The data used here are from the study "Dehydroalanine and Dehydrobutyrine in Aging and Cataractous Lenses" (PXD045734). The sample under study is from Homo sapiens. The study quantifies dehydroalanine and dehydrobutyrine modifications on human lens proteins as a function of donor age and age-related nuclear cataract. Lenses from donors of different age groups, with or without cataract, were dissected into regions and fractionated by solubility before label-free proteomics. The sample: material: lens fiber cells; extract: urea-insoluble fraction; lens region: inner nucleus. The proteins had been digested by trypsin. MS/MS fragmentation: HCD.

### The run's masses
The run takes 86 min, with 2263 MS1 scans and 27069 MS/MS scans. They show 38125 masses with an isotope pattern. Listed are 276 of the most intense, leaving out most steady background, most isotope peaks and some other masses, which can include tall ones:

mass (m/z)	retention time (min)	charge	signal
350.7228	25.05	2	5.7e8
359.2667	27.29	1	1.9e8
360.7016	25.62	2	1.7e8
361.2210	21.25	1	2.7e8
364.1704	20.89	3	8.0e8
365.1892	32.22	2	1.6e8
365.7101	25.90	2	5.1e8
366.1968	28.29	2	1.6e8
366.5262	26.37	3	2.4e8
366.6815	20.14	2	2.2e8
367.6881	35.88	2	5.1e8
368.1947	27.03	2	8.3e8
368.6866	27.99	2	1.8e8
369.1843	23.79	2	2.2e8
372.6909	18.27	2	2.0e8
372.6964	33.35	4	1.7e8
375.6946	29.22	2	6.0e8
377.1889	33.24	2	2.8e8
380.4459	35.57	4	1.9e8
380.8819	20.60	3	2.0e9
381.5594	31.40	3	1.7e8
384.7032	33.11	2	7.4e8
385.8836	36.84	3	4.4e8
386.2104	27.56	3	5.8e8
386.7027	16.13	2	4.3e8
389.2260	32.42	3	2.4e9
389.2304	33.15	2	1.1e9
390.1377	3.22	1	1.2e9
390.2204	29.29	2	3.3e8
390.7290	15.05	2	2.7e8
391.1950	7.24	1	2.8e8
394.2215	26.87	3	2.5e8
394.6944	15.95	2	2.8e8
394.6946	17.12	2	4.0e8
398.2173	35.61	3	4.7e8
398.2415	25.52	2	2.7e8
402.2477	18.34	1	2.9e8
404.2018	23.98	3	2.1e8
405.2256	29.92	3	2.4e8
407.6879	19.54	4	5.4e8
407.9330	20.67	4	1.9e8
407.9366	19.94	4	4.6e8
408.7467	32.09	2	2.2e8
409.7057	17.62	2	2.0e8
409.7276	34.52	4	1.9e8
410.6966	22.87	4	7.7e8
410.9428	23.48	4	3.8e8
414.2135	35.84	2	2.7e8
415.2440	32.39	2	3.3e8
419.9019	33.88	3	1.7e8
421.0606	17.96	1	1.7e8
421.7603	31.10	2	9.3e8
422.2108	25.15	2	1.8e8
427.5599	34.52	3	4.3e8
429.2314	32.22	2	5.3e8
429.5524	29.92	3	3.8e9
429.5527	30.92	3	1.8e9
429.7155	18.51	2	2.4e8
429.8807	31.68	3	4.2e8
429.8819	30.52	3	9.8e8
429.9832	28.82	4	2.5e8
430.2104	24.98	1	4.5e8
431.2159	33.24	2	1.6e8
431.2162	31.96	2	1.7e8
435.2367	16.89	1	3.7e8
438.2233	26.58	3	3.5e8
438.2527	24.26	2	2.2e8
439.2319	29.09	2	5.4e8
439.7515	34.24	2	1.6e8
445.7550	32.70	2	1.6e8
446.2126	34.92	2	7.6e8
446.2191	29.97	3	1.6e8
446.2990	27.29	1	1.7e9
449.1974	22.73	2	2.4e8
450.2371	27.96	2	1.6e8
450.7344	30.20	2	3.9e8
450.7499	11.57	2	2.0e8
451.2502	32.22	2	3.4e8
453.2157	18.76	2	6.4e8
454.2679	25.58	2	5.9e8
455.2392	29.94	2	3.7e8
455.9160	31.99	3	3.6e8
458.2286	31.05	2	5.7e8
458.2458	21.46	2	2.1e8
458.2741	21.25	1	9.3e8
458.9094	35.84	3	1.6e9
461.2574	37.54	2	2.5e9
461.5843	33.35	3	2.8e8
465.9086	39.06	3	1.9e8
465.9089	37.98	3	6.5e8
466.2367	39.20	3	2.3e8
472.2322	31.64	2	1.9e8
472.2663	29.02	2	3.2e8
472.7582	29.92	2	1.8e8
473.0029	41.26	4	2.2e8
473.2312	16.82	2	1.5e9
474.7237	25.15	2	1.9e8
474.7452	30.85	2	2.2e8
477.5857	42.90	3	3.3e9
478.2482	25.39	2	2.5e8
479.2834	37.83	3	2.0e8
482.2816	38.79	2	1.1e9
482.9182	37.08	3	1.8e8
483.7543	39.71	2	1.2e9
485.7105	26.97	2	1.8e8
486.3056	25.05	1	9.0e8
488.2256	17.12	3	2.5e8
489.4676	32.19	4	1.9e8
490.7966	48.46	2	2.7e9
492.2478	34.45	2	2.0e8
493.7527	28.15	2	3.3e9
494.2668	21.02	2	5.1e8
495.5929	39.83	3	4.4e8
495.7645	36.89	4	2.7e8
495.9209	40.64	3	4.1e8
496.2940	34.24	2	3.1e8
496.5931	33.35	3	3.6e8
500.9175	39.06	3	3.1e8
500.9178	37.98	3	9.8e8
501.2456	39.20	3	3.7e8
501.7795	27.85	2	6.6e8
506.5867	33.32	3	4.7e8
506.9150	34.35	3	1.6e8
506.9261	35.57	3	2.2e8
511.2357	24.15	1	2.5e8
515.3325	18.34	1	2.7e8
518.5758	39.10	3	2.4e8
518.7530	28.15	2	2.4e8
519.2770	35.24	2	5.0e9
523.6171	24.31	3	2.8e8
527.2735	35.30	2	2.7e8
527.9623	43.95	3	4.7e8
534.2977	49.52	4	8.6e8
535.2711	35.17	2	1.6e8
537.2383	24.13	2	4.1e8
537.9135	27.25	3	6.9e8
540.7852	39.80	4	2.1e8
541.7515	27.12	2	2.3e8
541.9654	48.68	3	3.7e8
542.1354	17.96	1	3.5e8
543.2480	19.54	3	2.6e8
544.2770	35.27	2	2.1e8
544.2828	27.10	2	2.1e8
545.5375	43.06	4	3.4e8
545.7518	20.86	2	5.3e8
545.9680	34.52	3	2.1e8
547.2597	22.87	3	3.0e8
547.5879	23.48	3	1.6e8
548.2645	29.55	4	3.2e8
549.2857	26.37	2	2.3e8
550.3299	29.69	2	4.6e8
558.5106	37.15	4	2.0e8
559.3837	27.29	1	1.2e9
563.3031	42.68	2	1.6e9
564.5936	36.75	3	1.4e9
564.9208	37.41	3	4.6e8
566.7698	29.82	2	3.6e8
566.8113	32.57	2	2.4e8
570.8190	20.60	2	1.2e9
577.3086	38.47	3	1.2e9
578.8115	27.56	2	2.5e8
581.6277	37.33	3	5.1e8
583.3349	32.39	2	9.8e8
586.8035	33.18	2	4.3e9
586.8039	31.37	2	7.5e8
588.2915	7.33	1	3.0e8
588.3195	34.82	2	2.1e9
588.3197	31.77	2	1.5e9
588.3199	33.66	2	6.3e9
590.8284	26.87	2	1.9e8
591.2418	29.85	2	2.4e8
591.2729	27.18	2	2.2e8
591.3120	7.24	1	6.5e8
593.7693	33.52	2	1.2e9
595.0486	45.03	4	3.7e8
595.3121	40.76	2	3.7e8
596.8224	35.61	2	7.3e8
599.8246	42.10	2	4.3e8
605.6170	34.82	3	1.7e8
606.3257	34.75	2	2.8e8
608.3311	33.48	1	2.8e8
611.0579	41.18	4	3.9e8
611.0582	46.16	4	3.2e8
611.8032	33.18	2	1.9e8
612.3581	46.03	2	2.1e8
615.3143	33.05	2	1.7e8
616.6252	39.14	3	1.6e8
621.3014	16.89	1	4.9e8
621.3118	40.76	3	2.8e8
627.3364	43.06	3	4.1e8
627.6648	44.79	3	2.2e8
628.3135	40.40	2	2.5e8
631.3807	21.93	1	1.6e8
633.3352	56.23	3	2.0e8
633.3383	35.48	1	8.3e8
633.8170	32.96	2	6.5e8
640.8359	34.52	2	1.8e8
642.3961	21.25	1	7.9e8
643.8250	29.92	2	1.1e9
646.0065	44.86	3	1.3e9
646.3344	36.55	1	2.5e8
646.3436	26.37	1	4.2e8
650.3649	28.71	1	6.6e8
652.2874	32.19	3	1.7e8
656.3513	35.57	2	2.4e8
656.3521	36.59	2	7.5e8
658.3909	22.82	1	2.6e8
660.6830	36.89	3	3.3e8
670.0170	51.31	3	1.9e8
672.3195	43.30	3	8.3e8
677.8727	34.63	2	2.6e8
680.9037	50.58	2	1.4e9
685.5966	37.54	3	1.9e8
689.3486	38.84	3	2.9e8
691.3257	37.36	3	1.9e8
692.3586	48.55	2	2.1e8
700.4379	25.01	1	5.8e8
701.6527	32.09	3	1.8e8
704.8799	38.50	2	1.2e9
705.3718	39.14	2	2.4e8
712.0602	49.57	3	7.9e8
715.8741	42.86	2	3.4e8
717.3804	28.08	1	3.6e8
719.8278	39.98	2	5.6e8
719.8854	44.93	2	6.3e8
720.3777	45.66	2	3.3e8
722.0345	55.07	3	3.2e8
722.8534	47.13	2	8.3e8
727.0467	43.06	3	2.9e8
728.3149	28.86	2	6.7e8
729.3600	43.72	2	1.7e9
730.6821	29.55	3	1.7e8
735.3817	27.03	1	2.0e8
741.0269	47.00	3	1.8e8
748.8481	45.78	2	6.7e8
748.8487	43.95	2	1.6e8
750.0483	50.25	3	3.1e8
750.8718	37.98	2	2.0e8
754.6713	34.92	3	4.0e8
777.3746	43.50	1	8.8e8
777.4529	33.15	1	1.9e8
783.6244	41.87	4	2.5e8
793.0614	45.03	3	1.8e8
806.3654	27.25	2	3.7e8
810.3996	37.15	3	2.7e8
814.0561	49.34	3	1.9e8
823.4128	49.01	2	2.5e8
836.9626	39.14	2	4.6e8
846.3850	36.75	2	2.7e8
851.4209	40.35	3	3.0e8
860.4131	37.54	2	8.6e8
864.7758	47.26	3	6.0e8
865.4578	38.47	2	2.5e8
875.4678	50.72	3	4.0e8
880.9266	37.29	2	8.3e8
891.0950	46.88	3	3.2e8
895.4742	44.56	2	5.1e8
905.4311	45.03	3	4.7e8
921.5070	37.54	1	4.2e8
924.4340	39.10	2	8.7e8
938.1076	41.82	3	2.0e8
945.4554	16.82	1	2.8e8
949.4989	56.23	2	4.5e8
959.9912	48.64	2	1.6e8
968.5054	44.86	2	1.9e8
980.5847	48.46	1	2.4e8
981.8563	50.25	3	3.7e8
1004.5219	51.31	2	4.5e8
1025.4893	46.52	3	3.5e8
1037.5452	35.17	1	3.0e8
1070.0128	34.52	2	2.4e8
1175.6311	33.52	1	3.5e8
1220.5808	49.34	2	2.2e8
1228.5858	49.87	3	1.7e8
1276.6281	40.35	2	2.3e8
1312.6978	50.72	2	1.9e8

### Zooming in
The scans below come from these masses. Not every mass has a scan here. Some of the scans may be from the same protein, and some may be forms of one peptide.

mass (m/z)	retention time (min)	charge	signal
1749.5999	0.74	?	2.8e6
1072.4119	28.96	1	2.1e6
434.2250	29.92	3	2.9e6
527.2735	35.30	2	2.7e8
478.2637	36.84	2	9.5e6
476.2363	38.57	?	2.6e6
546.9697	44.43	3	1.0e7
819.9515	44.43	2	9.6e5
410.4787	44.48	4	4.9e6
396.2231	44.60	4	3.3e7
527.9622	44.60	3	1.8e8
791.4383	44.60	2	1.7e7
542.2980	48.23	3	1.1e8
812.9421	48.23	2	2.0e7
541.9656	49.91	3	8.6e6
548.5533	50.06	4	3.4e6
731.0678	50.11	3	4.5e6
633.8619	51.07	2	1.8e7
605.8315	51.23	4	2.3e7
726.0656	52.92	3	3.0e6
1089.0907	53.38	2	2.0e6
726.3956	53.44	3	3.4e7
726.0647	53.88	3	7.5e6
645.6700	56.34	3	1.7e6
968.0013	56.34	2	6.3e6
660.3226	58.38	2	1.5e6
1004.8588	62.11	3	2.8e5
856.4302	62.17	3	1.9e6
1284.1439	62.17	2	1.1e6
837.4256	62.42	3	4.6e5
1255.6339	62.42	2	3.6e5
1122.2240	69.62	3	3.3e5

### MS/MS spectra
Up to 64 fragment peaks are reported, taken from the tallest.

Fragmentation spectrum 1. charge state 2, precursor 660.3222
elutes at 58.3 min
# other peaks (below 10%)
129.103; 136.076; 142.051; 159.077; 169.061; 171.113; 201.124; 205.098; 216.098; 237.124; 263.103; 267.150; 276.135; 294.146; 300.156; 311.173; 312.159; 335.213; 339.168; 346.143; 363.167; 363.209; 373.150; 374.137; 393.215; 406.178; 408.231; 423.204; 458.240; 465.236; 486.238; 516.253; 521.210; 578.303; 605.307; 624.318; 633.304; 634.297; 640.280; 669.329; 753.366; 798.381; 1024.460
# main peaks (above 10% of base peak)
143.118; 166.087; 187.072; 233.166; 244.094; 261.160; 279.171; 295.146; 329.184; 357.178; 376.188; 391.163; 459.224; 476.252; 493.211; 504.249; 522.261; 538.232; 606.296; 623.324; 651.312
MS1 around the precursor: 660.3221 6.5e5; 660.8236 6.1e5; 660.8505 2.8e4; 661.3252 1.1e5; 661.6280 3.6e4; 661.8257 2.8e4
Sequence: LFDQFFGEGLF - 0.99
Ions assigned: y(1) 166.087, y(2) 279.171, y(4) 465.236, y(5) 522.261, y(6) 669.329, b(2) 261.160, b(3) 376.188, b(4) 504.249, b(5) 651.312, b(6) 798.381, b(4)-18 486.238, b(5)-18 633.304, b(5)-17 634.297, b(9)-17 1024.460, a(2) 233.166, a(4) 476.252, a(5) 623.324, int. GEG 244.094, int. EGL 300.156, int. GEGL 357.178, int. FDQ 391.163, int. QFF 423.204, int. FDQF 538.232

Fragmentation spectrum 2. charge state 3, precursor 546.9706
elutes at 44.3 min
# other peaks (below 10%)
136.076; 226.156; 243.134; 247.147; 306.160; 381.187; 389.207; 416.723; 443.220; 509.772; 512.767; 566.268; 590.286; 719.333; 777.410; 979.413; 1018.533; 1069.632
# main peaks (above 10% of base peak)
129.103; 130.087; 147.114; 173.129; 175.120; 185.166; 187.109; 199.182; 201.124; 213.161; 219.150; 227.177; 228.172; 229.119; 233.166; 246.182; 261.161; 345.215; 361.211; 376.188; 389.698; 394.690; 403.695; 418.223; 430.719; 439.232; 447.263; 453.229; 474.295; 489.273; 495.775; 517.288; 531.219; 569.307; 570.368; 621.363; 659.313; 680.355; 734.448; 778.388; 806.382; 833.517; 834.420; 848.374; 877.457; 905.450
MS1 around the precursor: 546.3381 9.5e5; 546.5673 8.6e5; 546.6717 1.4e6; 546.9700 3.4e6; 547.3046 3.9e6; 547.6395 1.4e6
Sequence: (+57.02)-SDRDKFVIFLDVK - 0.35; else SD(+57.02)RDKFVIFLDVK - 0.15; else SDRD(+57.02)KFVIFLDVK - 0.15; else none of these - 0.35
These differ only in where the modification sits.
Ions assigned (top candidate): y(1) 147.114, y(2) 246.182, y(3) 361.211, y(4) 474.295, y(5) 621.363, y(6) 734.448, y(7) 833.517, b(4) 531.219, b(5) 659.313, b(6) 806.382, b(6)^2 403.695, b(7) 905.450, b(7)^2 453.229, b(8) 1018.533, b(8)^2 509.772, y(1)-18 129.103, y(1)-17 130.087, y(2)-18 228.172, b(6)-18^2 394.690, a(6) 778.388, a(7) 877.457, int. VI-28 185.166, int. LD-28 201.124, int. VI 213.161, int. FV-28 219.150, int. LD 229.119, int. IF-28 233.166, int. FV 247.147, int. IF 261.161, int. FLD 376.188, int. IFLD 489.273

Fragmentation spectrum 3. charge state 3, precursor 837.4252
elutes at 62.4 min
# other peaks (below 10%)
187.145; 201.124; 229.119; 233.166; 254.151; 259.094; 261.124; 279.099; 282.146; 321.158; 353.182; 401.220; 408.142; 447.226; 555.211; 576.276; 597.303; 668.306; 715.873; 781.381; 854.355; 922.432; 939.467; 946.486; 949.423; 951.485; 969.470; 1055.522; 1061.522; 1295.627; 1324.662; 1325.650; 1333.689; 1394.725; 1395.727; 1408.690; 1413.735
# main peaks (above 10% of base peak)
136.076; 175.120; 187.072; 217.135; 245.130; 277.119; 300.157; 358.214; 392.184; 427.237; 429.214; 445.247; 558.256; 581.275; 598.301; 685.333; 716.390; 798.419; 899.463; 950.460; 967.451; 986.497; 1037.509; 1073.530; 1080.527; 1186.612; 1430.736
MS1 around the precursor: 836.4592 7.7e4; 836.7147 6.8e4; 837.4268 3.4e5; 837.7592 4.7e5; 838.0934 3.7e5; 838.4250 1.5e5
Sequence: EGLFEYDLLPFLSSTISPYYR - 0.99
Ions assigned: y(1) 175.120, y(4) 598.301, y(5) 685.333, y(6) 798.419, y(7) 899.463, y(8) 986.497, y(9) 1073.530, y(10) 1186.612, y(11) 1333.689, y(12) 1430.736, y(12)^2 715.873, b(2) 187.072, b(3) 300.157, b(4) 447.226, b(5) 576.276, b(7) 854.355, b(8) 967.451, b(9) 1080.527, b(11) 1324.662, y(2)-17 321.158, y(4)-17 581.275, y(5)-17 668.306, y(8)-17 969.470, y(9)-18 1055.522, b(3)-18 282.146, b(4)-18 429.214, b(5)-18 558.256, b(8)-18 949.423, int. LS 201.124, int. PF-28 217.135, int. DL 229.119, int. PF 245.130, int. PY 261.124, int. FE 277.119, int. YD 279.099, int. LPF 358.214, int. YDL 392.184, int. EYD 408.142, int. PFLS 445.247, int. FEYD 555.211, Imm-Y 136.076

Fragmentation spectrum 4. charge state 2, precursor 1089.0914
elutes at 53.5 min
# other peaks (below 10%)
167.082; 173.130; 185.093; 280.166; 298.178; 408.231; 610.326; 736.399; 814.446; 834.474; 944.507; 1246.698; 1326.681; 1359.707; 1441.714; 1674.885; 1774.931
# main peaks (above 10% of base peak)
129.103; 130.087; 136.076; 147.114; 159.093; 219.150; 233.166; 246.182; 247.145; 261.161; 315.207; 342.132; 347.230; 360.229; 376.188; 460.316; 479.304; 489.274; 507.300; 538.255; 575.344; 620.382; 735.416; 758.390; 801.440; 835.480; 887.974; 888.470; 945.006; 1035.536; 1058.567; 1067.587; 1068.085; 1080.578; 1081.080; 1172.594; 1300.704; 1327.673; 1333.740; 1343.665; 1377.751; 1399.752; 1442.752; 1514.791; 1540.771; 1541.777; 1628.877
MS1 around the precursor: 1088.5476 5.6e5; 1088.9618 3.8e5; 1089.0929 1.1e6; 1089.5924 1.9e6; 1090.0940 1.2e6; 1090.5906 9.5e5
Sequence: FVIFLDVK(+43.01)HFSPEDLTVK - 0.90
Ions assigned: y(1) 147.114, y(2) 246.182, y(3) 347.230, y(4) 460.316, y(5) 575.344, y(7) 801.440, y(8) 888.470, y(9) 1035.536, y(10) 1172.594, y(12) 1442.752, b(2) 247.145, b(3) 360.229, b(4) 507.300, b(5) 620.382, b(6) 735.416, b(7) 834.474, y(1)-18 129.103, y(1)-17 130.087, y(11)-17 1326.681, y(13)-17 1540.771, b(11)-17 1359.707, a(2) 219.150, a(4) 479.304, parent-17^2 1080.578, int. SP-18 167.082, int. SP 185.093, int. IF-28 233.166, int. IF 261.161, int. PED 342.132, int. FLD 376.188, int. IFLD 489.274, parent-17^2+i 1081.080, y(11)-17+i 1327.673, y(13)-17+i 1541.777

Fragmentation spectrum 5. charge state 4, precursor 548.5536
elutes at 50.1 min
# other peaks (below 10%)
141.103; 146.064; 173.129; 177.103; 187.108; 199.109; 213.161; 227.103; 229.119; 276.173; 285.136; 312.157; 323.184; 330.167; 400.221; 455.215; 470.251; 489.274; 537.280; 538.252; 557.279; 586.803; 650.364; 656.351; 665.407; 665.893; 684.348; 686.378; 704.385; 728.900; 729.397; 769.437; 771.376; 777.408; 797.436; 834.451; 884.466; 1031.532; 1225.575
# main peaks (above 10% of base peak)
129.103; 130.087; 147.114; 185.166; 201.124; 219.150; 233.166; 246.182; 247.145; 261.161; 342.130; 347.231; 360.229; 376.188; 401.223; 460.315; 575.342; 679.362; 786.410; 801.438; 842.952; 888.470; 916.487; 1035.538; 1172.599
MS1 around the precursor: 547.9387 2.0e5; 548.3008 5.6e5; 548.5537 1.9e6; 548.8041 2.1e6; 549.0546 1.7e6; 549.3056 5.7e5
Relative to scan 4, this peptide measures about 14.02 Da heavier. Shared peaks include scan 4's y(2), y(3), y(4), y(5), y(7), y(8), y(9) and y(10).
Sequence: FVIFLDVK(+57.02)HFSPEDLTVK - 0.85; else none of these - 0.15
Ions assigned: y(1) 147.114, y(2) 246.182, y(3) 347.231, y(4) 460.315, y(5) 575.342, y(6) 704.385, y(7) 801.438, y(7)^2 401.223, y(8) 888.470, y(9) 1035.538, y(10) 1172.599, y(10)^2 586.803, y(11)^2 679.362, y(12)^2 728.900, y(13)^2 786.410, y(14)^2 842.952, y(15)^2 916.487, b(2) 247.145, b(3) 360.229, y(1)-18 129.103, y(1)-17 130.087, y(6)-18 686.378, y(13)-18^2 777.408, a(2) 219.150, int. TV-28 173.129, int. VI-28 185.166, int. PE-28 199.109, int. TV 201.124, int. VI 213.161, int. PE 227.103, int. LD 229.119, int. IF-28 233.166, int. IF 261.161, int. HF 285.136, int. DLT-18 312.157, int. K(+57.02)H 323.184, int. DLT 330.167, int. PED 342.130, int. FLD 376.188, int. DVK(+57.02) 400.221, int. PEDL 455.215, int. K(+57.02)HF 470.251, int. IFLD 489.274, int. DVK(+57.02)H 537.280, y(12)^2+i 729.397

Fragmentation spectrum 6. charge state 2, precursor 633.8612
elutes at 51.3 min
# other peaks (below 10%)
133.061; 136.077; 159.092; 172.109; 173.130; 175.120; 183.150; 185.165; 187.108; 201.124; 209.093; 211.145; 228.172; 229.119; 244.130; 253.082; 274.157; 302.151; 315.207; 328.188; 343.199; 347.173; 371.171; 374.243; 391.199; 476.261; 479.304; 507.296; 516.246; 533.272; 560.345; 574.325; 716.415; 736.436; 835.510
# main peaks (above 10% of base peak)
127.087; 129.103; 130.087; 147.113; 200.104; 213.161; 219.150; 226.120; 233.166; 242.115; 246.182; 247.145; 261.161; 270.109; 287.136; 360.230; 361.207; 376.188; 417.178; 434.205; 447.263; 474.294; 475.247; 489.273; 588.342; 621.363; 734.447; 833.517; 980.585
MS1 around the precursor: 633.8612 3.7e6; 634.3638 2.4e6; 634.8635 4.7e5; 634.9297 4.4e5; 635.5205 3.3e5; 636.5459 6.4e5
Sequence: DK(+43.01)FVIFLDVK - 0.90
Ions assigned: y(1) 147.113, y(2) 246.182, y(3) 361.207, y(4) 474.294, y(5) 621.363, y(6) 734.447, y(7) 833.517, y(8) 980.585, b(2) 287.136, b(3) 434.205, b(4) 533.272, y(1)-18 129.103, y(1)-17 130.087, y(2)-18 228.172, y(3)-18 343.199, b(2)-17 270.109, b(3)-17 417.178, b(4)-17 516.246, int. VI-28 185.165, int. LD-28 201.124, int. VI 213.161, int. FV-28 219.150, int. LD 229.119, int. IF-28 233.166, int. FV 247.145, int. IF 261.161, int. LDV 328.188, int. FVI 360.230, int. IFL 374.243, int. FLD 376.188, int. IFLD 489.273, int. FVIF 507.296

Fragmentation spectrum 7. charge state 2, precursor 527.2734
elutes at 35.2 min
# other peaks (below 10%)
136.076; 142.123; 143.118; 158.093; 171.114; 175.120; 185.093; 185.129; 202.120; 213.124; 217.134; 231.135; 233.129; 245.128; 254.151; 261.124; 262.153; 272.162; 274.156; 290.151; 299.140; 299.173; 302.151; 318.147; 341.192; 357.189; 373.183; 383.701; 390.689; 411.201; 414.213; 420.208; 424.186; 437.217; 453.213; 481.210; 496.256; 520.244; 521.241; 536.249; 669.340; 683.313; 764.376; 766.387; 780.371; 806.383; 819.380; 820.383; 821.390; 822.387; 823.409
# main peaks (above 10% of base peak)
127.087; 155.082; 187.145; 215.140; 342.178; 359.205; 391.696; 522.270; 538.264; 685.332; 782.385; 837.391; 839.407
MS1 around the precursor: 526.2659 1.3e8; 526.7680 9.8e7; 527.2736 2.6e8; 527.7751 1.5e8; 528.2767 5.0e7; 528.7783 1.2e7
Sequence: TLGP(+15.99)FYPSR - 0.45; else none of these - 0.55
Ions assigned: y(1) 175.120, y(2) 262.153, y(3) 359.205, y(4) 522.270, y(5) 669.340, y(6) 782.385, y(6)^2 391.696, y(7) 839.407, y(7)^2 420.208, b(2) 215.140, b(3) 272.162, y(1)-17 158.093, y(2)-17 245.128, y(3)-18 341.192, y(3)-17 342.178, y(6)-18 764.376, y(7)-18 821.390, y(7)-17 822.387, y(7)-18^2 411.201, b(3)-18 254.151, a(2) 187.145, int. LG-28 143.118, int. LG 171.114, int. PS 185.093, int. P(+15.99)F-28 233.129, int. P(+15.99)F 261.124, int. GP(+15.99)F 318.147, int. P(+15.99)FY 424.186, int. GP(+15.99)FY 481.210, int. P(+15.99)FYP 521.241, Imm-Y 136.076

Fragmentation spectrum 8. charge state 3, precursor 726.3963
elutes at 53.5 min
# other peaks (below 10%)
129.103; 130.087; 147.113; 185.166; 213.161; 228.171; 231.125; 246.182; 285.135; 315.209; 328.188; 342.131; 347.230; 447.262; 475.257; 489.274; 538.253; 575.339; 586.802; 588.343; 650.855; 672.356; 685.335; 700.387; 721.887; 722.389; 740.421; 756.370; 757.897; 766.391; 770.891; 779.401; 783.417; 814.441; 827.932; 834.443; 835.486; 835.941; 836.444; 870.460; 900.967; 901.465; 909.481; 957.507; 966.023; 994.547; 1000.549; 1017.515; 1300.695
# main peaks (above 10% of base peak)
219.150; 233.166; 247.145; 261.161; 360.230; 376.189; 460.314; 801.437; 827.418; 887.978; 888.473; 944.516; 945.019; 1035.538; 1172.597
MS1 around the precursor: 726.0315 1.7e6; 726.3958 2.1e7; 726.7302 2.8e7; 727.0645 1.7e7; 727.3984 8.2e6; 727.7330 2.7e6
The same neutral mass as scan 4, at another charge and at about the same time. Recurring here: scan 4's y(2), y(3), y(4), y(5), y(7), y(8), y(9) and y(10).
Sequence: FVIFLDVK(+43.01)HFSPEDLTVK - 0.85; else none of these - 0.15
Ions assigned: y(1) 147.113, y(2) 246.182, y(3) 347.230, y(4) 460.314, y(5) 575.339, y(7) 801.437, y(8) 888.473, y(9) 1035.538, y(10) 1172.597, y(10)^2 586.802, y(11)^2 672.356, y(12)^2 721.887, y(13)^2 779.401, y(14)^2 835.941, y(15)^2 909.481, y(16)^2 966.023, b(2) 247.145, b(3) 360.230, y(1)-18 129.103, y(1)-17 130.087, y(2)-18 228.171, y(8)-18 870.460, y(13)-17^2 770.891, y(15)-17^2 900.967, a(2) 219.150, int. VI-28 185.166, int. VI 213.161, int. IF-28 233.166, int. IF 261.161, int. HF 285.135, int. LDV 328.188, int. PED 342.131, int. FLD 376.189, int. FLDV 475.257, int. IFLD 489.274, y(14)^2+i 836.444, y(15)-17^2+i 901.465

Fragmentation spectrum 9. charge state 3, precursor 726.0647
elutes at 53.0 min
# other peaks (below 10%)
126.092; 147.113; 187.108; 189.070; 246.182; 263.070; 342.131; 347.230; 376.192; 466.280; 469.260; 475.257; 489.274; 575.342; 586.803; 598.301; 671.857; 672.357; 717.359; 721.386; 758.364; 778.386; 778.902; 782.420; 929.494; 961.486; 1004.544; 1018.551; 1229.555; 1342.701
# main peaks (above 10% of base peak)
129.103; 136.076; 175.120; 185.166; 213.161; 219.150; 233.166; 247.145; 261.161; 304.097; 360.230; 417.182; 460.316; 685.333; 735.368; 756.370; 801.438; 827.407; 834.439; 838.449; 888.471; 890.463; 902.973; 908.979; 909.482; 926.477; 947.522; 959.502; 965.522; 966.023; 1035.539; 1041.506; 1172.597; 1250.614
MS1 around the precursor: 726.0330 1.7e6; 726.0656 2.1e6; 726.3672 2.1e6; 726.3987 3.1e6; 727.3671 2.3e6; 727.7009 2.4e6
Relative to scan 5, the neutral mass is about 15.01 Da lighter. Shared peaks include scan 5's y(3), y(4), y(5), y(7), y(8), y(9), y(10) and y(10)^2. Shifted by that mass, divided by the ion's charge: that scan's y(11)^2 to 671.857, y(12)^2 to 721.386, y(13)^2 to 778.902, y(15)^2 to 908.979.
Sequence: FVIFLDVK(+42.01)HFSPEDLTVK - 0.90
Ions assigned: y(1) 147.113, y(2) 246.182, y(3) 347.230, y(4) 460.316, y(5) 575.342, y(7) 801.438, y(8) 888.471, y(9) 1035.539, y(10) 1172.597, y(10)^2 586.803, y(11) 1342.701, y(11)^2 671.857, y(12)^2 721.386, y(13)^2 778.902, y(15)^2 908.979, y(16)^2 965.522, b(2) 247.145, b(3) 360.230, y(1)-18 129.103, a(2) 219.150, int. PED 342.131, int. FLDV 475.257, int. IFLD 489.274, Imm-K(ac)-17 126.092, y(11)^2+i 672.357, y(15)^2+i 909.482, y(16)^2+i 966.023

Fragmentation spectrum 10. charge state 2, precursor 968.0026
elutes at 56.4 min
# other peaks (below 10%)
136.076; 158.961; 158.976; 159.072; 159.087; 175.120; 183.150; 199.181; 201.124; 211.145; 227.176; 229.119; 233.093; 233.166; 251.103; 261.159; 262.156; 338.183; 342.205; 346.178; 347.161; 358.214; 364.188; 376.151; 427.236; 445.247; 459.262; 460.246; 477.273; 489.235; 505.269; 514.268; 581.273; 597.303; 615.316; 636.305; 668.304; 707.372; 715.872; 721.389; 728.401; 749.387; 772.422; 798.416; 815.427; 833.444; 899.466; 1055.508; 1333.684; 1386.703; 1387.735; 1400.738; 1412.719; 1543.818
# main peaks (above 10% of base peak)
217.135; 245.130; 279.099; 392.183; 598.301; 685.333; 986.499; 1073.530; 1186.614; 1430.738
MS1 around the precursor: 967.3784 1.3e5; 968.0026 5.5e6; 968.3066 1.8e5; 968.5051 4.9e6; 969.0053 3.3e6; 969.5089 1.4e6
Against scan 3, this peptide measures about 575.26 Da lighter. Shared peaks include scan 3's y(6), y(7), y(8), y(9), y(10), y(11), y(12) and y(12)^2. Moved by the same mass: scan 3's b(7) to 279.099 (b(2) here), b(8) to 392.183 (b(3) here), b(9) to 505.269 (b(4) here), b(11) to 749.387 (b(6) here).
Sequence: YDLLPFLSSTISPYYR - 0.99
Ions assigned: y(1) 175.120, y(2) 338.183, y(4) 598.301, y(5) 685.333, y(6) 798.416, y(7) 899.466, y(8) 986.499, y(9) 1073.530, y(10) 1186.614, y(11) 1333.684, y(12) 1430.738, y(12)^2 715.872, y(13) 1543.818, y(13)^2 772.422, b(2) 279.099, b(3) 392.183, b(4) 505.269, b(6) 749.387, y(4)-17 581.273, y(5)-17 668.304, y(12)-18 1412.719, a(2) 251.103, a(3) 364.188, a(4) 477.273, int. LP-28 183.150, int. LL-28 199.181, int. LS 201.124, int. LP 211.145, int. PF-28 217.135, int. LL 227.176, int. DL 229.119, int. FL-28 233.166, int. PF 245.130, int. FL 261.159, int. DLL 342.205, int. LPF 358.214, int. PFLS 445.247, Imm-Y 136.076

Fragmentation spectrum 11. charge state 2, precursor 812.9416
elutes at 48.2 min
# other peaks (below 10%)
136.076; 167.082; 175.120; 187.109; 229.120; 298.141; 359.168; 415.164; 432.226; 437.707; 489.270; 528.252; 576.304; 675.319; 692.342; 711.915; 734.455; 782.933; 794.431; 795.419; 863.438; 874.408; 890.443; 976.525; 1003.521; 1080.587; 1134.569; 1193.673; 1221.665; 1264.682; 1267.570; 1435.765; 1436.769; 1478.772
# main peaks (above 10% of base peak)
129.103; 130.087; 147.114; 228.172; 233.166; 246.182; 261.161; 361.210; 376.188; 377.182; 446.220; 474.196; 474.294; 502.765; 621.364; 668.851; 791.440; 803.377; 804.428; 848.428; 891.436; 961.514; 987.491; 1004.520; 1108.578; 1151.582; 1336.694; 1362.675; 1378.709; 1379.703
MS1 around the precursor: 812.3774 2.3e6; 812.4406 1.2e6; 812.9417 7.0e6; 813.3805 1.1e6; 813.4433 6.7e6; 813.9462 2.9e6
Relative to scan 6, this peptide measures about 358.16 Da heavier. Recurring here: that scan's y(1), y(2), y(3), y(4), y(5) and y(6). Moved by the same mass: scan 6's b(4) to 891.436 (b(7) here).
Sequence: SDRDK(+43.01)FVIFLDVK - 0.90
Ions assigned: y(1) 147.114, y(2) 246.182, y(3) 361.210, y(4) 474.294, y(5) 621.364, y(6) 734.455, y(11)^2 711.915, b(3) 359.168, b(4) 474.196, b(7) 891.436, b(7)^2 446.220, b(8) 1004.520, b(8)^2 502.765, b(9) 1151.582, b(9)^2 576.304, b(10) 1264.682, b(11) 1379.703, b(12) 1478.772, y(1)-18 129.103, y(1)-17 130.087, y(2)-18 228.172, b(7)-17 874.408, b(7)-17^2 437.707, b(8)-17 987.491, b(9)-17 1134.569, b(11)-17 1362.675, a(7) 863.438, a(8) 976.525, parent-17^2 804.428, int. LD 229.120, int. IF-28 233.166, int. IF 261.161, int. FLD 376.188, int. IFLD 489.270

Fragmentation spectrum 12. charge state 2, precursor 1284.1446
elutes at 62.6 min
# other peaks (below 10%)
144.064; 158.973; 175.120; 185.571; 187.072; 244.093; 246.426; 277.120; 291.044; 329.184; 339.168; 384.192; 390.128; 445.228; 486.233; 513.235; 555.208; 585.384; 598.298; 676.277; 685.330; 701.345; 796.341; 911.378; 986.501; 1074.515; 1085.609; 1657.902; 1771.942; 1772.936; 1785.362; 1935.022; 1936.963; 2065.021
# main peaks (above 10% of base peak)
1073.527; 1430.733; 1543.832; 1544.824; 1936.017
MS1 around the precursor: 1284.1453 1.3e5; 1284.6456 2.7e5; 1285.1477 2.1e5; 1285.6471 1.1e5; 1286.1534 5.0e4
Against scan 3, the neutral mass is about 57.02 Da heavier. Recurring here: scan 3's y(1), y(4), y(5), y(8), y(9) and y(12). Shifted by that mass: scan 3's b(2) to 244.093 (b(3) here), b(7) to 911.378 (b(8) here).
Sequence: GEGLFEYDLLPFLSSTISPYYR - 0.99
Ions assigned: y(1) 175.120, y(4) 598.298, y(5) 685.330, y(8) 986.501, y(9) 1073.527, y(12) 1430.733, y(13) 1543.832, y(15) 1771.942, b(2) 187.072, b(3) 244.093, b(7) 796.341, b(8) 911.378, b(4)-18 339.168, b(5)-18 486.233, int. FE 277.120, int. FEYD 555.208, y(13)+i 1544.824, y(15)+i 1772.936

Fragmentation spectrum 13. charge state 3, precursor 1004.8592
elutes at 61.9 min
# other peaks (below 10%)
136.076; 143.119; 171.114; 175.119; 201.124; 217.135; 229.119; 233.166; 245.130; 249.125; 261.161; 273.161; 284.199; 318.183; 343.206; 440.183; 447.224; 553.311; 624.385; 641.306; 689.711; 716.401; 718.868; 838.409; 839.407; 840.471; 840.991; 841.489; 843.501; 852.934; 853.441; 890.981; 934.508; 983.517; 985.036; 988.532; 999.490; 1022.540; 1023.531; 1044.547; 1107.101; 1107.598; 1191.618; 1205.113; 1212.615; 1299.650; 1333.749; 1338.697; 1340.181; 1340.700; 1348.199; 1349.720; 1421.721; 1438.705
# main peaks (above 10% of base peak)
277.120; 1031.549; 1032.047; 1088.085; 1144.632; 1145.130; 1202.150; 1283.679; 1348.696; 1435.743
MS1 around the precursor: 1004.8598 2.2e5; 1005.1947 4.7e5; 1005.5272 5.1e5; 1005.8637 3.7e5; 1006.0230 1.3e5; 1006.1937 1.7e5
Sequence: GLFEYDLLPFLSSTISPYYRQSLFR - 0.90
Ions assigned: y(1) 175.119, y(14)^2 852.934, y(17)^2 1031.549, y(18)^2 1088.085, y(19)^2 1144.632, y(20)^2 1202.150, y(21)^2 1283.679, y(22)^2 1348.199, y(23)^2 1421.721, b(2) 171.114, b(3) 318.183, b(4) 447.224, b(7) 838.409, y(9)-17 1212.615, y(10)-17 1299.650, y(17)-18^2 1022.540, a(2) 143.119, int. FEY 440.183, Imm-Y 136.076, b(7)+i 839.407, y(17)^2+i 1032.047, y(19)^2+i 1145.130, y(22)^2+i 1348.696

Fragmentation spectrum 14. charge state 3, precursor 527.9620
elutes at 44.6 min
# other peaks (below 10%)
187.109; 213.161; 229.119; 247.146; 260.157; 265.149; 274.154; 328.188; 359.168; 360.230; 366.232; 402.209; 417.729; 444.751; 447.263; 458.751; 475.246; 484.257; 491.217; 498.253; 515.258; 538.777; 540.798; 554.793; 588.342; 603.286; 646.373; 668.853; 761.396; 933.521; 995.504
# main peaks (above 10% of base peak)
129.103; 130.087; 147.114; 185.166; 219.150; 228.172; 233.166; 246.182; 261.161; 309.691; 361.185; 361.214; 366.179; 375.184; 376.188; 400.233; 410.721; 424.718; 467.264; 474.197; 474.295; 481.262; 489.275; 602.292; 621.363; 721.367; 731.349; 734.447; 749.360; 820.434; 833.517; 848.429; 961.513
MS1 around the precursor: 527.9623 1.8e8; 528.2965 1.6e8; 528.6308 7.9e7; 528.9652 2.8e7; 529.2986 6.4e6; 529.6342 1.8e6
Compared with scan 11, the neutral mass is about 43.00 Da lighter. Shared peaks include that scan's b(3), b(4), y(1), y(2), y(3), y(4), y(5) and y(6). Moved by the same mass, divided by the ion's charge: scan 11's b(7) to 848.429, b(7)^2 to 424.718, b(8) to 961.513, b(8)^2 to 481.262, b(9)^2 to 554.793.
Sequence: SDRDKFVIFLDVK - 0.99
Ions assigned: y(1) 147.114, y(2) 246.182, y(3) 361.214, y(4) 474.295, y(5) 621.363, y(6) 734.447, y(7) 833.517, b(3) 359.168, b(4) 474.197, b(5) 602.292, b(6) 749.360, b(6)^2 375.184, b(7) 848.429, b(7)^2 424.718, b(8) 961.513, b(8)^2 481.262, b(9)^2 554.793, b(11)^2 668.853, y(1)-18 129.103, y(1)-17 130.087, y(2)-18 228.172, b(6)-18 731.349, b(6)-18^2 366.179, a(6) 721.367, a(7) 820.434, a(8) 933.521, int. VI-28 185.166, int. VI 213.161, int. FV-28 219.150, int. LD 229.119, int. IF-28 233.166, int. FV 247.146, int. IF 261.161, int. LDV 328.188, int. FVI 360.230, int. FLD 376.188, int. RDK 400.233, int. IFLD 489.275, int. DRDK 515.258

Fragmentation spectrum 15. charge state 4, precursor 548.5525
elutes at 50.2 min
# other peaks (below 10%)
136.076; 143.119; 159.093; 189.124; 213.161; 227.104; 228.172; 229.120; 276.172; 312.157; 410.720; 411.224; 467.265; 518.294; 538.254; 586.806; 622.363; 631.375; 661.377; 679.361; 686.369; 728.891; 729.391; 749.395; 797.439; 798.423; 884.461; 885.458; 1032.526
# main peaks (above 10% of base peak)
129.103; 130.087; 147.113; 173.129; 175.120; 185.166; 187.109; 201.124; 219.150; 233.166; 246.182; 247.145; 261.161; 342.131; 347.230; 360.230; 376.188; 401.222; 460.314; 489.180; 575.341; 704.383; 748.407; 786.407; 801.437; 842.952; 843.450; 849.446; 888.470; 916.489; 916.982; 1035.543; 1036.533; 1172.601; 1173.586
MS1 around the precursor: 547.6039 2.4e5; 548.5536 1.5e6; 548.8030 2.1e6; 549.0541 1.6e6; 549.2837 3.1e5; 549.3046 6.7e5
The same precursor as scan 5 and at about the same time. Recurring here: scan 5's y(9), y(10), y(10)^2, y(11)^2, y(12)^2, y(13)^2, y(14)^2 and y(15)^2.
Sequence: FVIFLDVK(+57.02)HFSPEDLTVK - 0.85; else none of these - 0.15
Ions assigned: y(1) 147.113, y(2) 246.182, y(3) 347.230, y(4) 460.314, y(5) 575.341, y(6) 704.383, y(7) 801.437, y(7)^2 401.222, y(8) 888.470, y(9) 1035.543, y(10) 1172.601, y(10)^2 586.806, y(11)^2 679.361, y(12)^2 728.891, y(13)^2 786.407, y(14)^2 842.952, y(15)^2 916.489, b(2) 247.145, b(3) 360.230, y(1)-18 129.103, y(1)-17 130.087, y(2)-18 228.172, y(6)-18 686.369, a(2) 219.150, int. TV-28 173.129, int. VI-28 185.166, int. TV 201.124, int. VI 213.161, int. PE 227.104, int. LD 229.120, int. IF-28 233.166, int. IF 261.161, int. PED 342.131, int. FLD 376.188, y(12)^2+i 729.391, y(14)^2+i 843.450

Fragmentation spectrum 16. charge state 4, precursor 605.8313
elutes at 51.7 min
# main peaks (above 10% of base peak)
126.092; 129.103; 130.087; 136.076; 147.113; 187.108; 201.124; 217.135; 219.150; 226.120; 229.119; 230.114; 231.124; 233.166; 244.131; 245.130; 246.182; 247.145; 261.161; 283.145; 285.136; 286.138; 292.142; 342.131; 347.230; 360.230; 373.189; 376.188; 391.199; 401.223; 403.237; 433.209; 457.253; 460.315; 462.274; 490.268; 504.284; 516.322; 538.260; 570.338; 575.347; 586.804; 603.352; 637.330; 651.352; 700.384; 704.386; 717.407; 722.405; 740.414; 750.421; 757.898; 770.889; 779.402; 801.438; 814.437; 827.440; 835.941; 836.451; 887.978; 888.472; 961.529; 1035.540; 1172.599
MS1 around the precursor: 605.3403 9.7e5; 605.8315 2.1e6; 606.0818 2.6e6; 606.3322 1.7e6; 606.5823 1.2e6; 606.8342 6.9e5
Compared with scan 4, the neutral mass is about 243.13 Da heavier. The peaks in common include scan 4's y(2), y(3), y(4), y(5), y(7), y(8), y(9) and y(10). Shifted by that mass: scan 4's b(2) to 490.268 (b(4) here), b(3) to 603.352 (b(5) here), b(4) to 750.421 (b(6) here).
Sequence: DKFVIFLDVK(+43.01)HFSPEDLTVK - 0.80; else none of these - 0.20
Ions assigned: y(1) 147.113, y(2) 246.182, y(3) 347.230, y(4) 460.315, y(5) 575.347, y(6) 704.386, y(7) 801.438, y(7)^2 401.223, y(8) 888.472, y(9) 1035.540, y(10) 1172.599, y(10)^2 586.804, y(13)^2 779.402, y(14)^2 835.941, b(2) 244.131, b(3) 391.199, b(4) 490.268, b(5) 603.352, b(6) 750.421, y(1)-18 129.103, y(1)-17 130.087, y(13)-17^2 770.889, b(2)-18 226.120, b(3)-18 373.189, a(4) 462.274, int. TV 201.124, int. FV-28 219.150, int. LD 229.119, int. IF-28 233.166, int. FV 247.145, int. IF 261.161, int. HF 285.136, int. PED 342.131, int. FVI 360.230, int. FLD 376.188

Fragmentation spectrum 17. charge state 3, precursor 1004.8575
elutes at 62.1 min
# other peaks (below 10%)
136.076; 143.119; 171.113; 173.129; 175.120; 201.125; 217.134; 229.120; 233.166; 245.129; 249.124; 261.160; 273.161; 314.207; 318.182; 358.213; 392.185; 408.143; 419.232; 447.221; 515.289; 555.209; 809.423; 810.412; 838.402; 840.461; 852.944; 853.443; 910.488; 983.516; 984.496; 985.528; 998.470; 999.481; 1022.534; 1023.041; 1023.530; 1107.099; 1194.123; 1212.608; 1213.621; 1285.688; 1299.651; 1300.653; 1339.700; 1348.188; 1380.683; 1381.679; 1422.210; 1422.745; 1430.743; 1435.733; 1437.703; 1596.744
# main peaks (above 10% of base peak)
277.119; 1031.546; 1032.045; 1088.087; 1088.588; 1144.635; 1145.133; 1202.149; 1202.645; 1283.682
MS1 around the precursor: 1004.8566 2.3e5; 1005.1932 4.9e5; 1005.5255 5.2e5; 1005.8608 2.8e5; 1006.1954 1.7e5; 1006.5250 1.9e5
Same precursor as scan 13 and at about the same time. Recurring here: that scan's y(1), y(14)^2, y(17)^2, y(18)^2, y(19)^2, y(20)^2, y(21)^2 and y(22)^2.
Sequence: GLFEYDLLPFLSSTISPYYRQSLFR - 0.90
Ions assigned: y(1) 175.120, y(13)^2 809.423, y(14)^2 852.944, y(17)^2 1031.546, y(18)^2 1088.087, y(19)^2 1144.635, y(20)^2 1202.149, y(21)^2 1283.682, y(22)^2 1348.188, b(2) 171.113, b(3) 318.182, b(4) 447.221, b(7) 838.402, y(9)-17 1212.608, y(10)-17 1299.651, y(17)-18^2 1022.534, y(17)-17^2 1023.041, a(2) 143.119, a(4) 419.232, int. LPF 358.213, int. YDL 392.185, int. EYD 408.143, int. FEYD 555.209, Imm-Y 136.076, y(14)^2+i 853.443, y(17)^2+i 1032.045, y(18)^2+i 1088.588, y(19)^2+i 1145.133, y(20)^2+i 1202.645

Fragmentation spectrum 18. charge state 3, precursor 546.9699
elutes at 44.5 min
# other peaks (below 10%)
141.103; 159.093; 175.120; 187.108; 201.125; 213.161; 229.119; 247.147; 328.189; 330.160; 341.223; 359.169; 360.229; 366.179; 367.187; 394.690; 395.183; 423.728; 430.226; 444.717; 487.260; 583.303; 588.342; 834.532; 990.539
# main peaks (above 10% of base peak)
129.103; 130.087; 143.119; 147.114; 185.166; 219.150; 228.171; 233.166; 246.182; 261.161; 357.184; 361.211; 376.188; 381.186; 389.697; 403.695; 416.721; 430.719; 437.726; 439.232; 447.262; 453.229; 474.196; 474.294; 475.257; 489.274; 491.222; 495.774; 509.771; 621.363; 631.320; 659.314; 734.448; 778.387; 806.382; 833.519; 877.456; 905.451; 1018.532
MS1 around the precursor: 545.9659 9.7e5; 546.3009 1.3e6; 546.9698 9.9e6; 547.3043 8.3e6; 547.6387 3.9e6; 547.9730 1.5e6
Against scan 14, this peptide measures about 57.02 Da heavier. Recurring here: that scan's b(4), y(1), y(2), y(3), y(4), y(5), y(6) and y(7). Shifted by that mass, divided by the ion's charge: that scan's b(5) to 659.314, b(6) to 806.382, b(6)^2 to 403.695, b(7) to 905.451, b(7)^2 to 453.229.
Sequence: SDRDK(+57.02)FVIFLDVK - 0.85; else none of these - 0.15
Ions assigned: y(1) 147.114, y(2) 246.182, y(3) 361.211, y(4) 474.294, y(5) 621.363, y(6) 734.448, y(7) 833.519, b(3) 359.169, b(4) 474.196, b(5) 659.314, b(5)^2 330.160, b(6) 806.382, b(6)^2 403.695, b(7) 905.451, b(7)^2 453.229, b(8) 1018.532, b(8)^2 509.771, b(9)^2 583.303, y(1)-18 129.103, y(1)-17 130.087, y(2)-18 228.171, b(6)-18^2 394.690, b(6)-17^2 395.183, b(7)-17^2 444.717, a(5) 631.320, a(6) 778.387, a(7) 877.456, a(8) 990.539, int. VI-28 185.166, int. LD-28 201.125, int. VI 213.161, int. FV-28 219.150, int. LD 229.119, int. IF-28 233.166, int. FV 247.147, int. IF 261.161, int. LDV 328.189, int. FVI 360.229, int. FLD 376.188, int. FLDV 475.257, int. IFLD 489.274

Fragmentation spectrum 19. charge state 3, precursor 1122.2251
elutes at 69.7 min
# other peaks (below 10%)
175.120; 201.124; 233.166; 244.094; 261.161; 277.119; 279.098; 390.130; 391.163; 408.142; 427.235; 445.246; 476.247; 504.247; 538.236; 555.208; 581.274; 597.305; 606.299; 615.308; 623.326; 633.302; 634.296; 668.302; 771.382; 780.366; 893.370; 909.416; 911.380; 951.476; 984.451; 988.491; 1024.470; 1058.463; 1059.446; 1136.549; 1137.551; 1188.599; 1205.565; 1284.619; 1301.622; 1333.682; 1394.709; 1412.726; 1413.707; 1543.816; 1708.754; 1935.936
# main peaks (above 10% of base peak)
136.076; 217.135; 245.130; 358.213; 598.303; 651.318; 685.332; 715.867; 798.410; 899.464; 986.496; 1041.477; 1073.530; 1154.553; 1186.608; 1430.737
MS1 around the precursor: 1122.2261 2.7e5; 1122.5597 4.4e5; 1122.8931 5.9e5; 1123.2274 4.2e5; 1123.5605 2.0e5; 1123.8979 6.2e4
Against scan 12, the neutral mass is about 797.38 Da heavier. The peaks in common include that scan's y(1), y(4), y(5), y(8), y(9), y(12) and y(13). Moved by the same mass: scan 12's b(2) to 984.451 (b(8) here), b(3) to 1041.477 (b(9) here), b(8) to 1708.754 (b(14) here).
Sequence: LFDQFFGEGLFEYDLLPFLSSTISPYYR - 0.99
Ions assigned: y(1) 175.120, y(4) 598.303, y(5) 685.332, y(6) 798.410, y(7) 899.464, y(8) 986.496, y(9) 1073.530, y(10) 1186.608, y(11) 1333.682, y(12) 1430.737, y(12)^2 715.867, y(13) 1543.816, b(2) 261.161, b(4) 504.247, b(5) 651.318, b(8) 984.451, b(9) 1041.477, b(10) 1154.553, b(11) 1301.622, b(14) 1708.754, y(4)-17 581.274, y(5)-17 668.302, y(12)-18 1412.726, y(12)-17 1413.707, b(5)-18 633.302, b(5)-17 634.296, b(6)-18 780.366, b(10)-18 1136.549, a(2) 233.166, int. LS 201.124, int. PF-28 217.135, int. DQ 244.094, int. PF 245.130, int. FE 277.119, int. YD 279.098, int. LPF 358.213, int. EYD-18 390.130, int. FDQ 391.163, int. EYD 408.142, int. PFLS 445.246, int. FEYD 555.208, Imm-Y 136.076, b(10)-18+i 1137.551

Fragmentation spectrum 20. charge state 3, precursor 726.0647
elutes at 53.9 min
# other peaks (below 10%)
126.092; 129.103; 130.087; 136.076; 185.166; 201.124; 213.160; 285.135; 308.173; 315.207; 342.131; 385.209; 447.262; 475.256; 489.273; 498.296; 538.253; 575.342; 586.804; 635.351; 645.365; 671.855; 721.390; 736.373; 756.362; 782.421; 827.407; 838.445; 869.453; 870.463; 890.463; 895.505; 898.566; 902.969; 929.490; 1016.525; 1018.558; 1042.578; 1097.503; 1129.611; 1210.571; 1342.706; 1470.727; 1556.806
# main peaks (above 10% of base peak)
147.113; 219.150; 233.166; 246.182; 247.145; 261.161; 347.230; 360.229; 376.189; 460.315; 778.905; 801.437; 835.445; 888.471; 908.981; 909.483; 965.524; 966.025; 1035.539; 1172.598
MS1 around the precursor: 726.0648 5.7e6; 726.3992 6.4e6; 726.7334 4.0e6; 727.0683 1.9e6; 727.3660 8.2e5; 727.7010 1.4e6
Same precursor as scan 9. Recurring here: scan 9's y(10), y(10)^2, y(11), y(11)^2, y(12)^2, y(13)^2, y(15)^2 and y(16)^2.
Sequence: FVIFLDVK(+42.01)HFSPEDLTVK - 0.90
Ions assigned: y(1) 147.113, y(2) 246.182, y(3) 347.230, y(4) 460.315, y(5) 575.342, y(7) 801.437, y(8) 888.471, y(9) 1035.539, y(10) 1172.598, y(10)^2 586.804, y(11) 1342.706, y(11)^2 671.855, y(12)^2 721.390, y(13) 1556.806, y(13)^2 778.905, y(14)^2 835.445, y(15)^2 908.981, y(16)^2 965.524, b(2) 247.145, b(3) 360.229, y(1)-18 129.103, y(1)-17 130.087, y(8)-18 870.463, a(2) 219.150, int. VI-28 185.166, int. TV 201.124, int. VI 213.160, int. IF-28 233.166, int. IF 261.161, int. HF 285.135, int. K(+42.01)H 308.173, int. PED 342.131, int. FLD 376.189, int. DVK(+42.01) 385.209, int. FLDV 475.256, int. IFLD 489.273, int. LDVK(+42.01) 498.296, Imm-K(ac)-17 126.092, y(15)^2+i 909.483, y(16)^2+i 966.025

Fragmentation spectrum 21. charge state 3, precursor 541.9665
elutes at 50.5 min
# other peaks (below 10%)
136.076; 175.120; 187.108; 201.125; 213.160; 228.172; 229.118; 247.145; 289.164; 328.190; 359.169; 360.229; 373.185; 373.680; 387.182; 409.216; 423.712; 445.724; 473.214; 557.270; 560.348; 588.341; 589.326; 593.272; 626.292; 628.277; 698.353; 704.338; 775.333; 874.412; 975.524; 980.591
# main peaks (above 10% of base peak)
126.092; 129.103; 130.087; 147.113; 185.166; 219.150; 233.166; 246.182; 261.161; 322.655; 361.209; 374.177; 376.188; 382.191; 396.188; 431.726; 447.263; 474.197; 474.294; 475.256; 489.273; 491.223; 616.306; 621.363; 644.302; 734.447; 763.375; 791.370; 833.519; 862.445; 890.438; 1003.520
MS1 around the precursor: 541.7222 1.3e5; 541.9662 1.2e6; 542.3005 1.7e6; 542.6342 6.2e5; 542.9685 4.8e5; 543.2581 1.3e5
Against scan 18, this peptide measures about 15.01 Da lighter. Recurring here: that scan's b(4), y(1), y(2), y(3), y(4), y(5), y(6) and y(7). Moved by the same mass, divided by the ion's charge: scan 18's b(5) to 644.302, b(5)^2 to 322.655, b(6) to 791.370, b(6)^2 to 396.188, b(7) to 890.438.
Sequence: SDRDK(+42.01)FVIFLDVK - 0.90
Ions assigned: y(1) 147.113, y(2) 246.182, y(3) 361.209, y(4) 474.294, y(5) 621.363, y(6) 734.447, y(7) 833.519, y(8) 980.591, b(3) 359.169, b(4) 474.197, b(5) 644.302, b(5)^2 322.655, b(6) 791.370, b(6)^2 396.188, b(7) 890.438, b(7)^2 445.724, b(8) 1003.520, y(1)-18 129.103, y(1)-17 130.087, y(2)-18 228.172, b(5)-18 626.292, b(6)-18^2 387.182, a(5) 616.306, a(6) 763.375, a(7) 862.445, a(8) 975.524, int. VI-28 185.166, int. LD-28 201.125, int. VI 213.160, int. FV-28 219.150, int. LD 229.118, int. IF-28 233.166, int. FV 247.145, int. IF 261.161, int. LDV 328.190, int. FVI 360.229, int. FLD 376.188, int. FLDV 475.256, int. IFLD 489.273, int. DRDK(+42.01) 557.270, Imm-K(ac)-17 126.092

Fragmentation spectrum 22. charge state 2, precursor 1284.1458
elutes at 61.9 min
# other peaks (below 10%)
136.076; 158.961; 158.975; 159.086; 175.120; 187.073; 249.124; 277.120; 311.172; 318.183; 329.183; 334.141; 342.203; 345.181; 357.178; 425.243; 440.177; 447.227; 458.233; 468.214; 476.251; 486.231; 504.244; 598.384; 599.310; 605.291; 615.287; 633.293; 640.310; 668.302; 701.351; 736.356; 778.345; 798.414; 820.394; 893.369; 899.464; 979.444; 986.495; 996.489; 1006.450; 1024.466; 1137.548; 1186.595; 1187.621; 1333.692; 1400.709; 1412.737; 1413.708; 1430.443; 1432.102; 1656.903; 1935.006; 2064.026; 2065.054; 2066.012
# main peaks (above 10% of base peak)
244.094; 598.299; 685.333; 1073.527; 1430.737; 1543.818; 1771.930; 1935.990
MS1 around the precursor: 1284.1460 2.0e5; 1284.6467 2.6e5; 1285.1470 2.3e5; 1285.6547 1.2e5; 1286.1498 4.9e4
The same precursor as scan 12. Recurring here: scan 12's y(1), y(4), y(5), y(8), y(9), y(12), y(13) and y(15).
Sequence: GEGLFEYDLLPFLSSTISPYYR - 0.99
Ions assigned: y(1) 175.120, y(4) 598.299, y(5) 685.333, y(6) 798.414, y(7) 899.464, y(8) 986.495, y(9) 1073.527, y(11) 1333.692, y(12) 1430.737, y(13) 1543.818, y(14) 1656.903, y(15) 1771.930, y(16) 1935.006, y(17) 2064.026, b(2) 187.073, b(3) 244.094, b(4) 357.178, b(5) 504.244, b(6) 633.293, b(9) 1024.466, b(10) 1137.548, y(5)-17 668.302, y(12)-18 1412.737, y(12)-17 1413.708, b(5)-18 486.231, b(7)-18 778.345, b(8)-18 893.369, b(9)-18 1006.450, a(4) 329.183, a(5) 476.251, a(6) 605.291, int. FE-28 249.124, int. FE 277.120, int. GLF 318.183, int. DLL 342.203, int. EGLF 447.227, Imm-Y 136.076

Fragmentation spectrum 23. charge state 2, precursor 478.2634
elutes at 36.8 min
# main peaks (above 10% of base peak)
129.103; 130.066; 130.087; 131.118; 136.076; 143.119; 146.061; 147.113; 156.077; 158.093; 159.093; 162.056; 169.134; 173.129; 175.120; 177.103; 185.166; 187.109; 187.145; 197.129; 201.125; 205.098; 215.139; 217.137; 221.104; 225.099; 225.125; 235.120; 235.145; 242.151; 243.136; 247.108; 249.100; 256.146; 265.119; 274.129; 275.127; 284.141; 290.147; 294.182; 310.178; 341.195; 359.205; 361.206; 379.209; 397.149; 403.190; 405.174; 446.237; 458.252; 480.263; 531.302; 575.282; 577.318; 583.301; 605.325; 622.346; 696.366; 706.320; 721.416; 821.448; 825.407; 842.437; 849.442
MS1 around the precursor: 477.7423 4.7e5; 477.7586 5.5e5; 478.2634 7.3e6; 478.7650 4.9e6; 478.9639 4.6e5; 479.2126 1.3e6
Sequence: IQHPWFK - 0.99
Ions assigned: y(1) 147.113, y(2) 294.182, y(3) 480.263, y(4) 577.318, y(6) 842.437, b(2) 242.151, b(3) 379.209, y(1)-18 129.103, y(1)-17 130.087, y(6)-17 825.407, b(2)-17 225.125, b(4)-18 458.252, Imm-W 159.093

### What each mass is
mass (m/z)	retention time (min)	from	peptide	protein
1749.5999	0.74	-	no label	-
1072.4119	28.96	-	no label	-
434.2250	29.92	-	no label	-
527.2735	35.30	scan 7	TLGP(+15.99)FYPSR (only a guess)	CRYAA, if the peptide is right
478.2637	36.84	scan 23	IQHPWFK	CRYAA
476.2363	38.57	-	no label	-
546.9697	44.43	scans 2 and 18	SDRDK(+57.02)FVIFLDVK	CRYAA
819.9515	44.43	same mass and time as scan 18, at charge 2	SDRDK(+57.02)FVIFLDVK	CRYAA
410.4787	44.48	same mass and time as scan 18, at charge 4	SDRDK(+57.02)FVIFLDVK	CRYAA
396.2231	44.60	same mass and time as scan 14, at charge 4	SDRDKFVIFLDVK	CRYAA
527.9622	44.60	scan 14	SDRDKFVIFLDVK	CRYAA
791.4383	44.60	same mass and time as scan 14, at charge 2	SDRDKFVIFLDVK	CRYAA
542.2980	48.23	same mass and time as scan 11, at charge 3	SDRDK(+43.01)FVIFLDVK	CRYAA
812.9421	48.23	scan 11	SDRDK(+43.01)FVIFLDVK	CRYAA
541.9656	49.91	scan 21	SDRDK(+42.01)FVIFLDVK	CRYAA
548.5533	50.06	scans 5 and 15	FVIFLDVK(+57.02)HFSPEDLTVK	CRYAA
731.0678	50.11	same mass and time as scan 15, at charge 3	FVIFLDVK(+57.02)HFSPEDLTVK	CRYAA
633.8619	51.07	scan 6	DK(+43.01)FVIFLDVK	CRYAA
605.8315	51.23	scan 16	DKFVIFLDVK(+43.01)HFSPEDLTVK (uncertain)	CRYAA, if the peptide is right
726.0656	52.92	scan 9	FVIFLDVK(+42.01)HFSPEDLTVK	CRYAA
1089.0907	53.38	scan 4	FVIFLDVK(+43.01)HFSPEDLTVK	CRYAA
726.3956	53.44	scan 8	FVIFLDVK(+43.01)HFSPEDLTVK	CRYAA
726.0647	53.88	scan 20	FVIFLDVK(+42.01)HFSPEDLTVK	CRYAA
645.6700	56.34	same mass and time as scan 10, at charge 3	YDLLPFLSSTISPYYR	CRYAA
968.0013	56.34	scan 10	YDLLPFLSSTISPYYR	CRYAA
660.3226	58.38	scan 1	LFDQFFGEGLF	CRYAA
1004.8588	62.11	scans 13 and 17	GLFEYDLLPFLSSTISPYYRQSLFR	CRYAA
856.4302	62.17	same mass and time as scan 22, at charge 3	GEGLFEYDLLPFLSSTISPYYR	CRYAA
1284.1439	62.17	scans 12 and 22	GEGLFEYDLLPFLSSTISPYYR	CRYAA
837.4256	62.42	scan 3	EGLFEYDLLPFLSSTISPYYR	CRYAA
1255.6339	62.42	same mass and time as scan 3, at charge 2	EGLFEYDLLPFLSSTISPYYR	CRYAA
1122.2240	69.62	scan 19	LFDQFFGEGLFEYDLLPFLSSTISPYYR	CRYAA

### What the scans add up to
- Scans 1, 3, 4, 5, 6, 8, 9, 10, 11, 12, 13, 14, 15, 17, 18, 19, 20, 21, 22 and 23: 10 peptides of Alpha-crystallin A chain (CRYAA, P02489). These scans cover residues 5-11, 22-54 and 66-88 of its 173 residues. Scans 2, 7 and 16 may belong here too.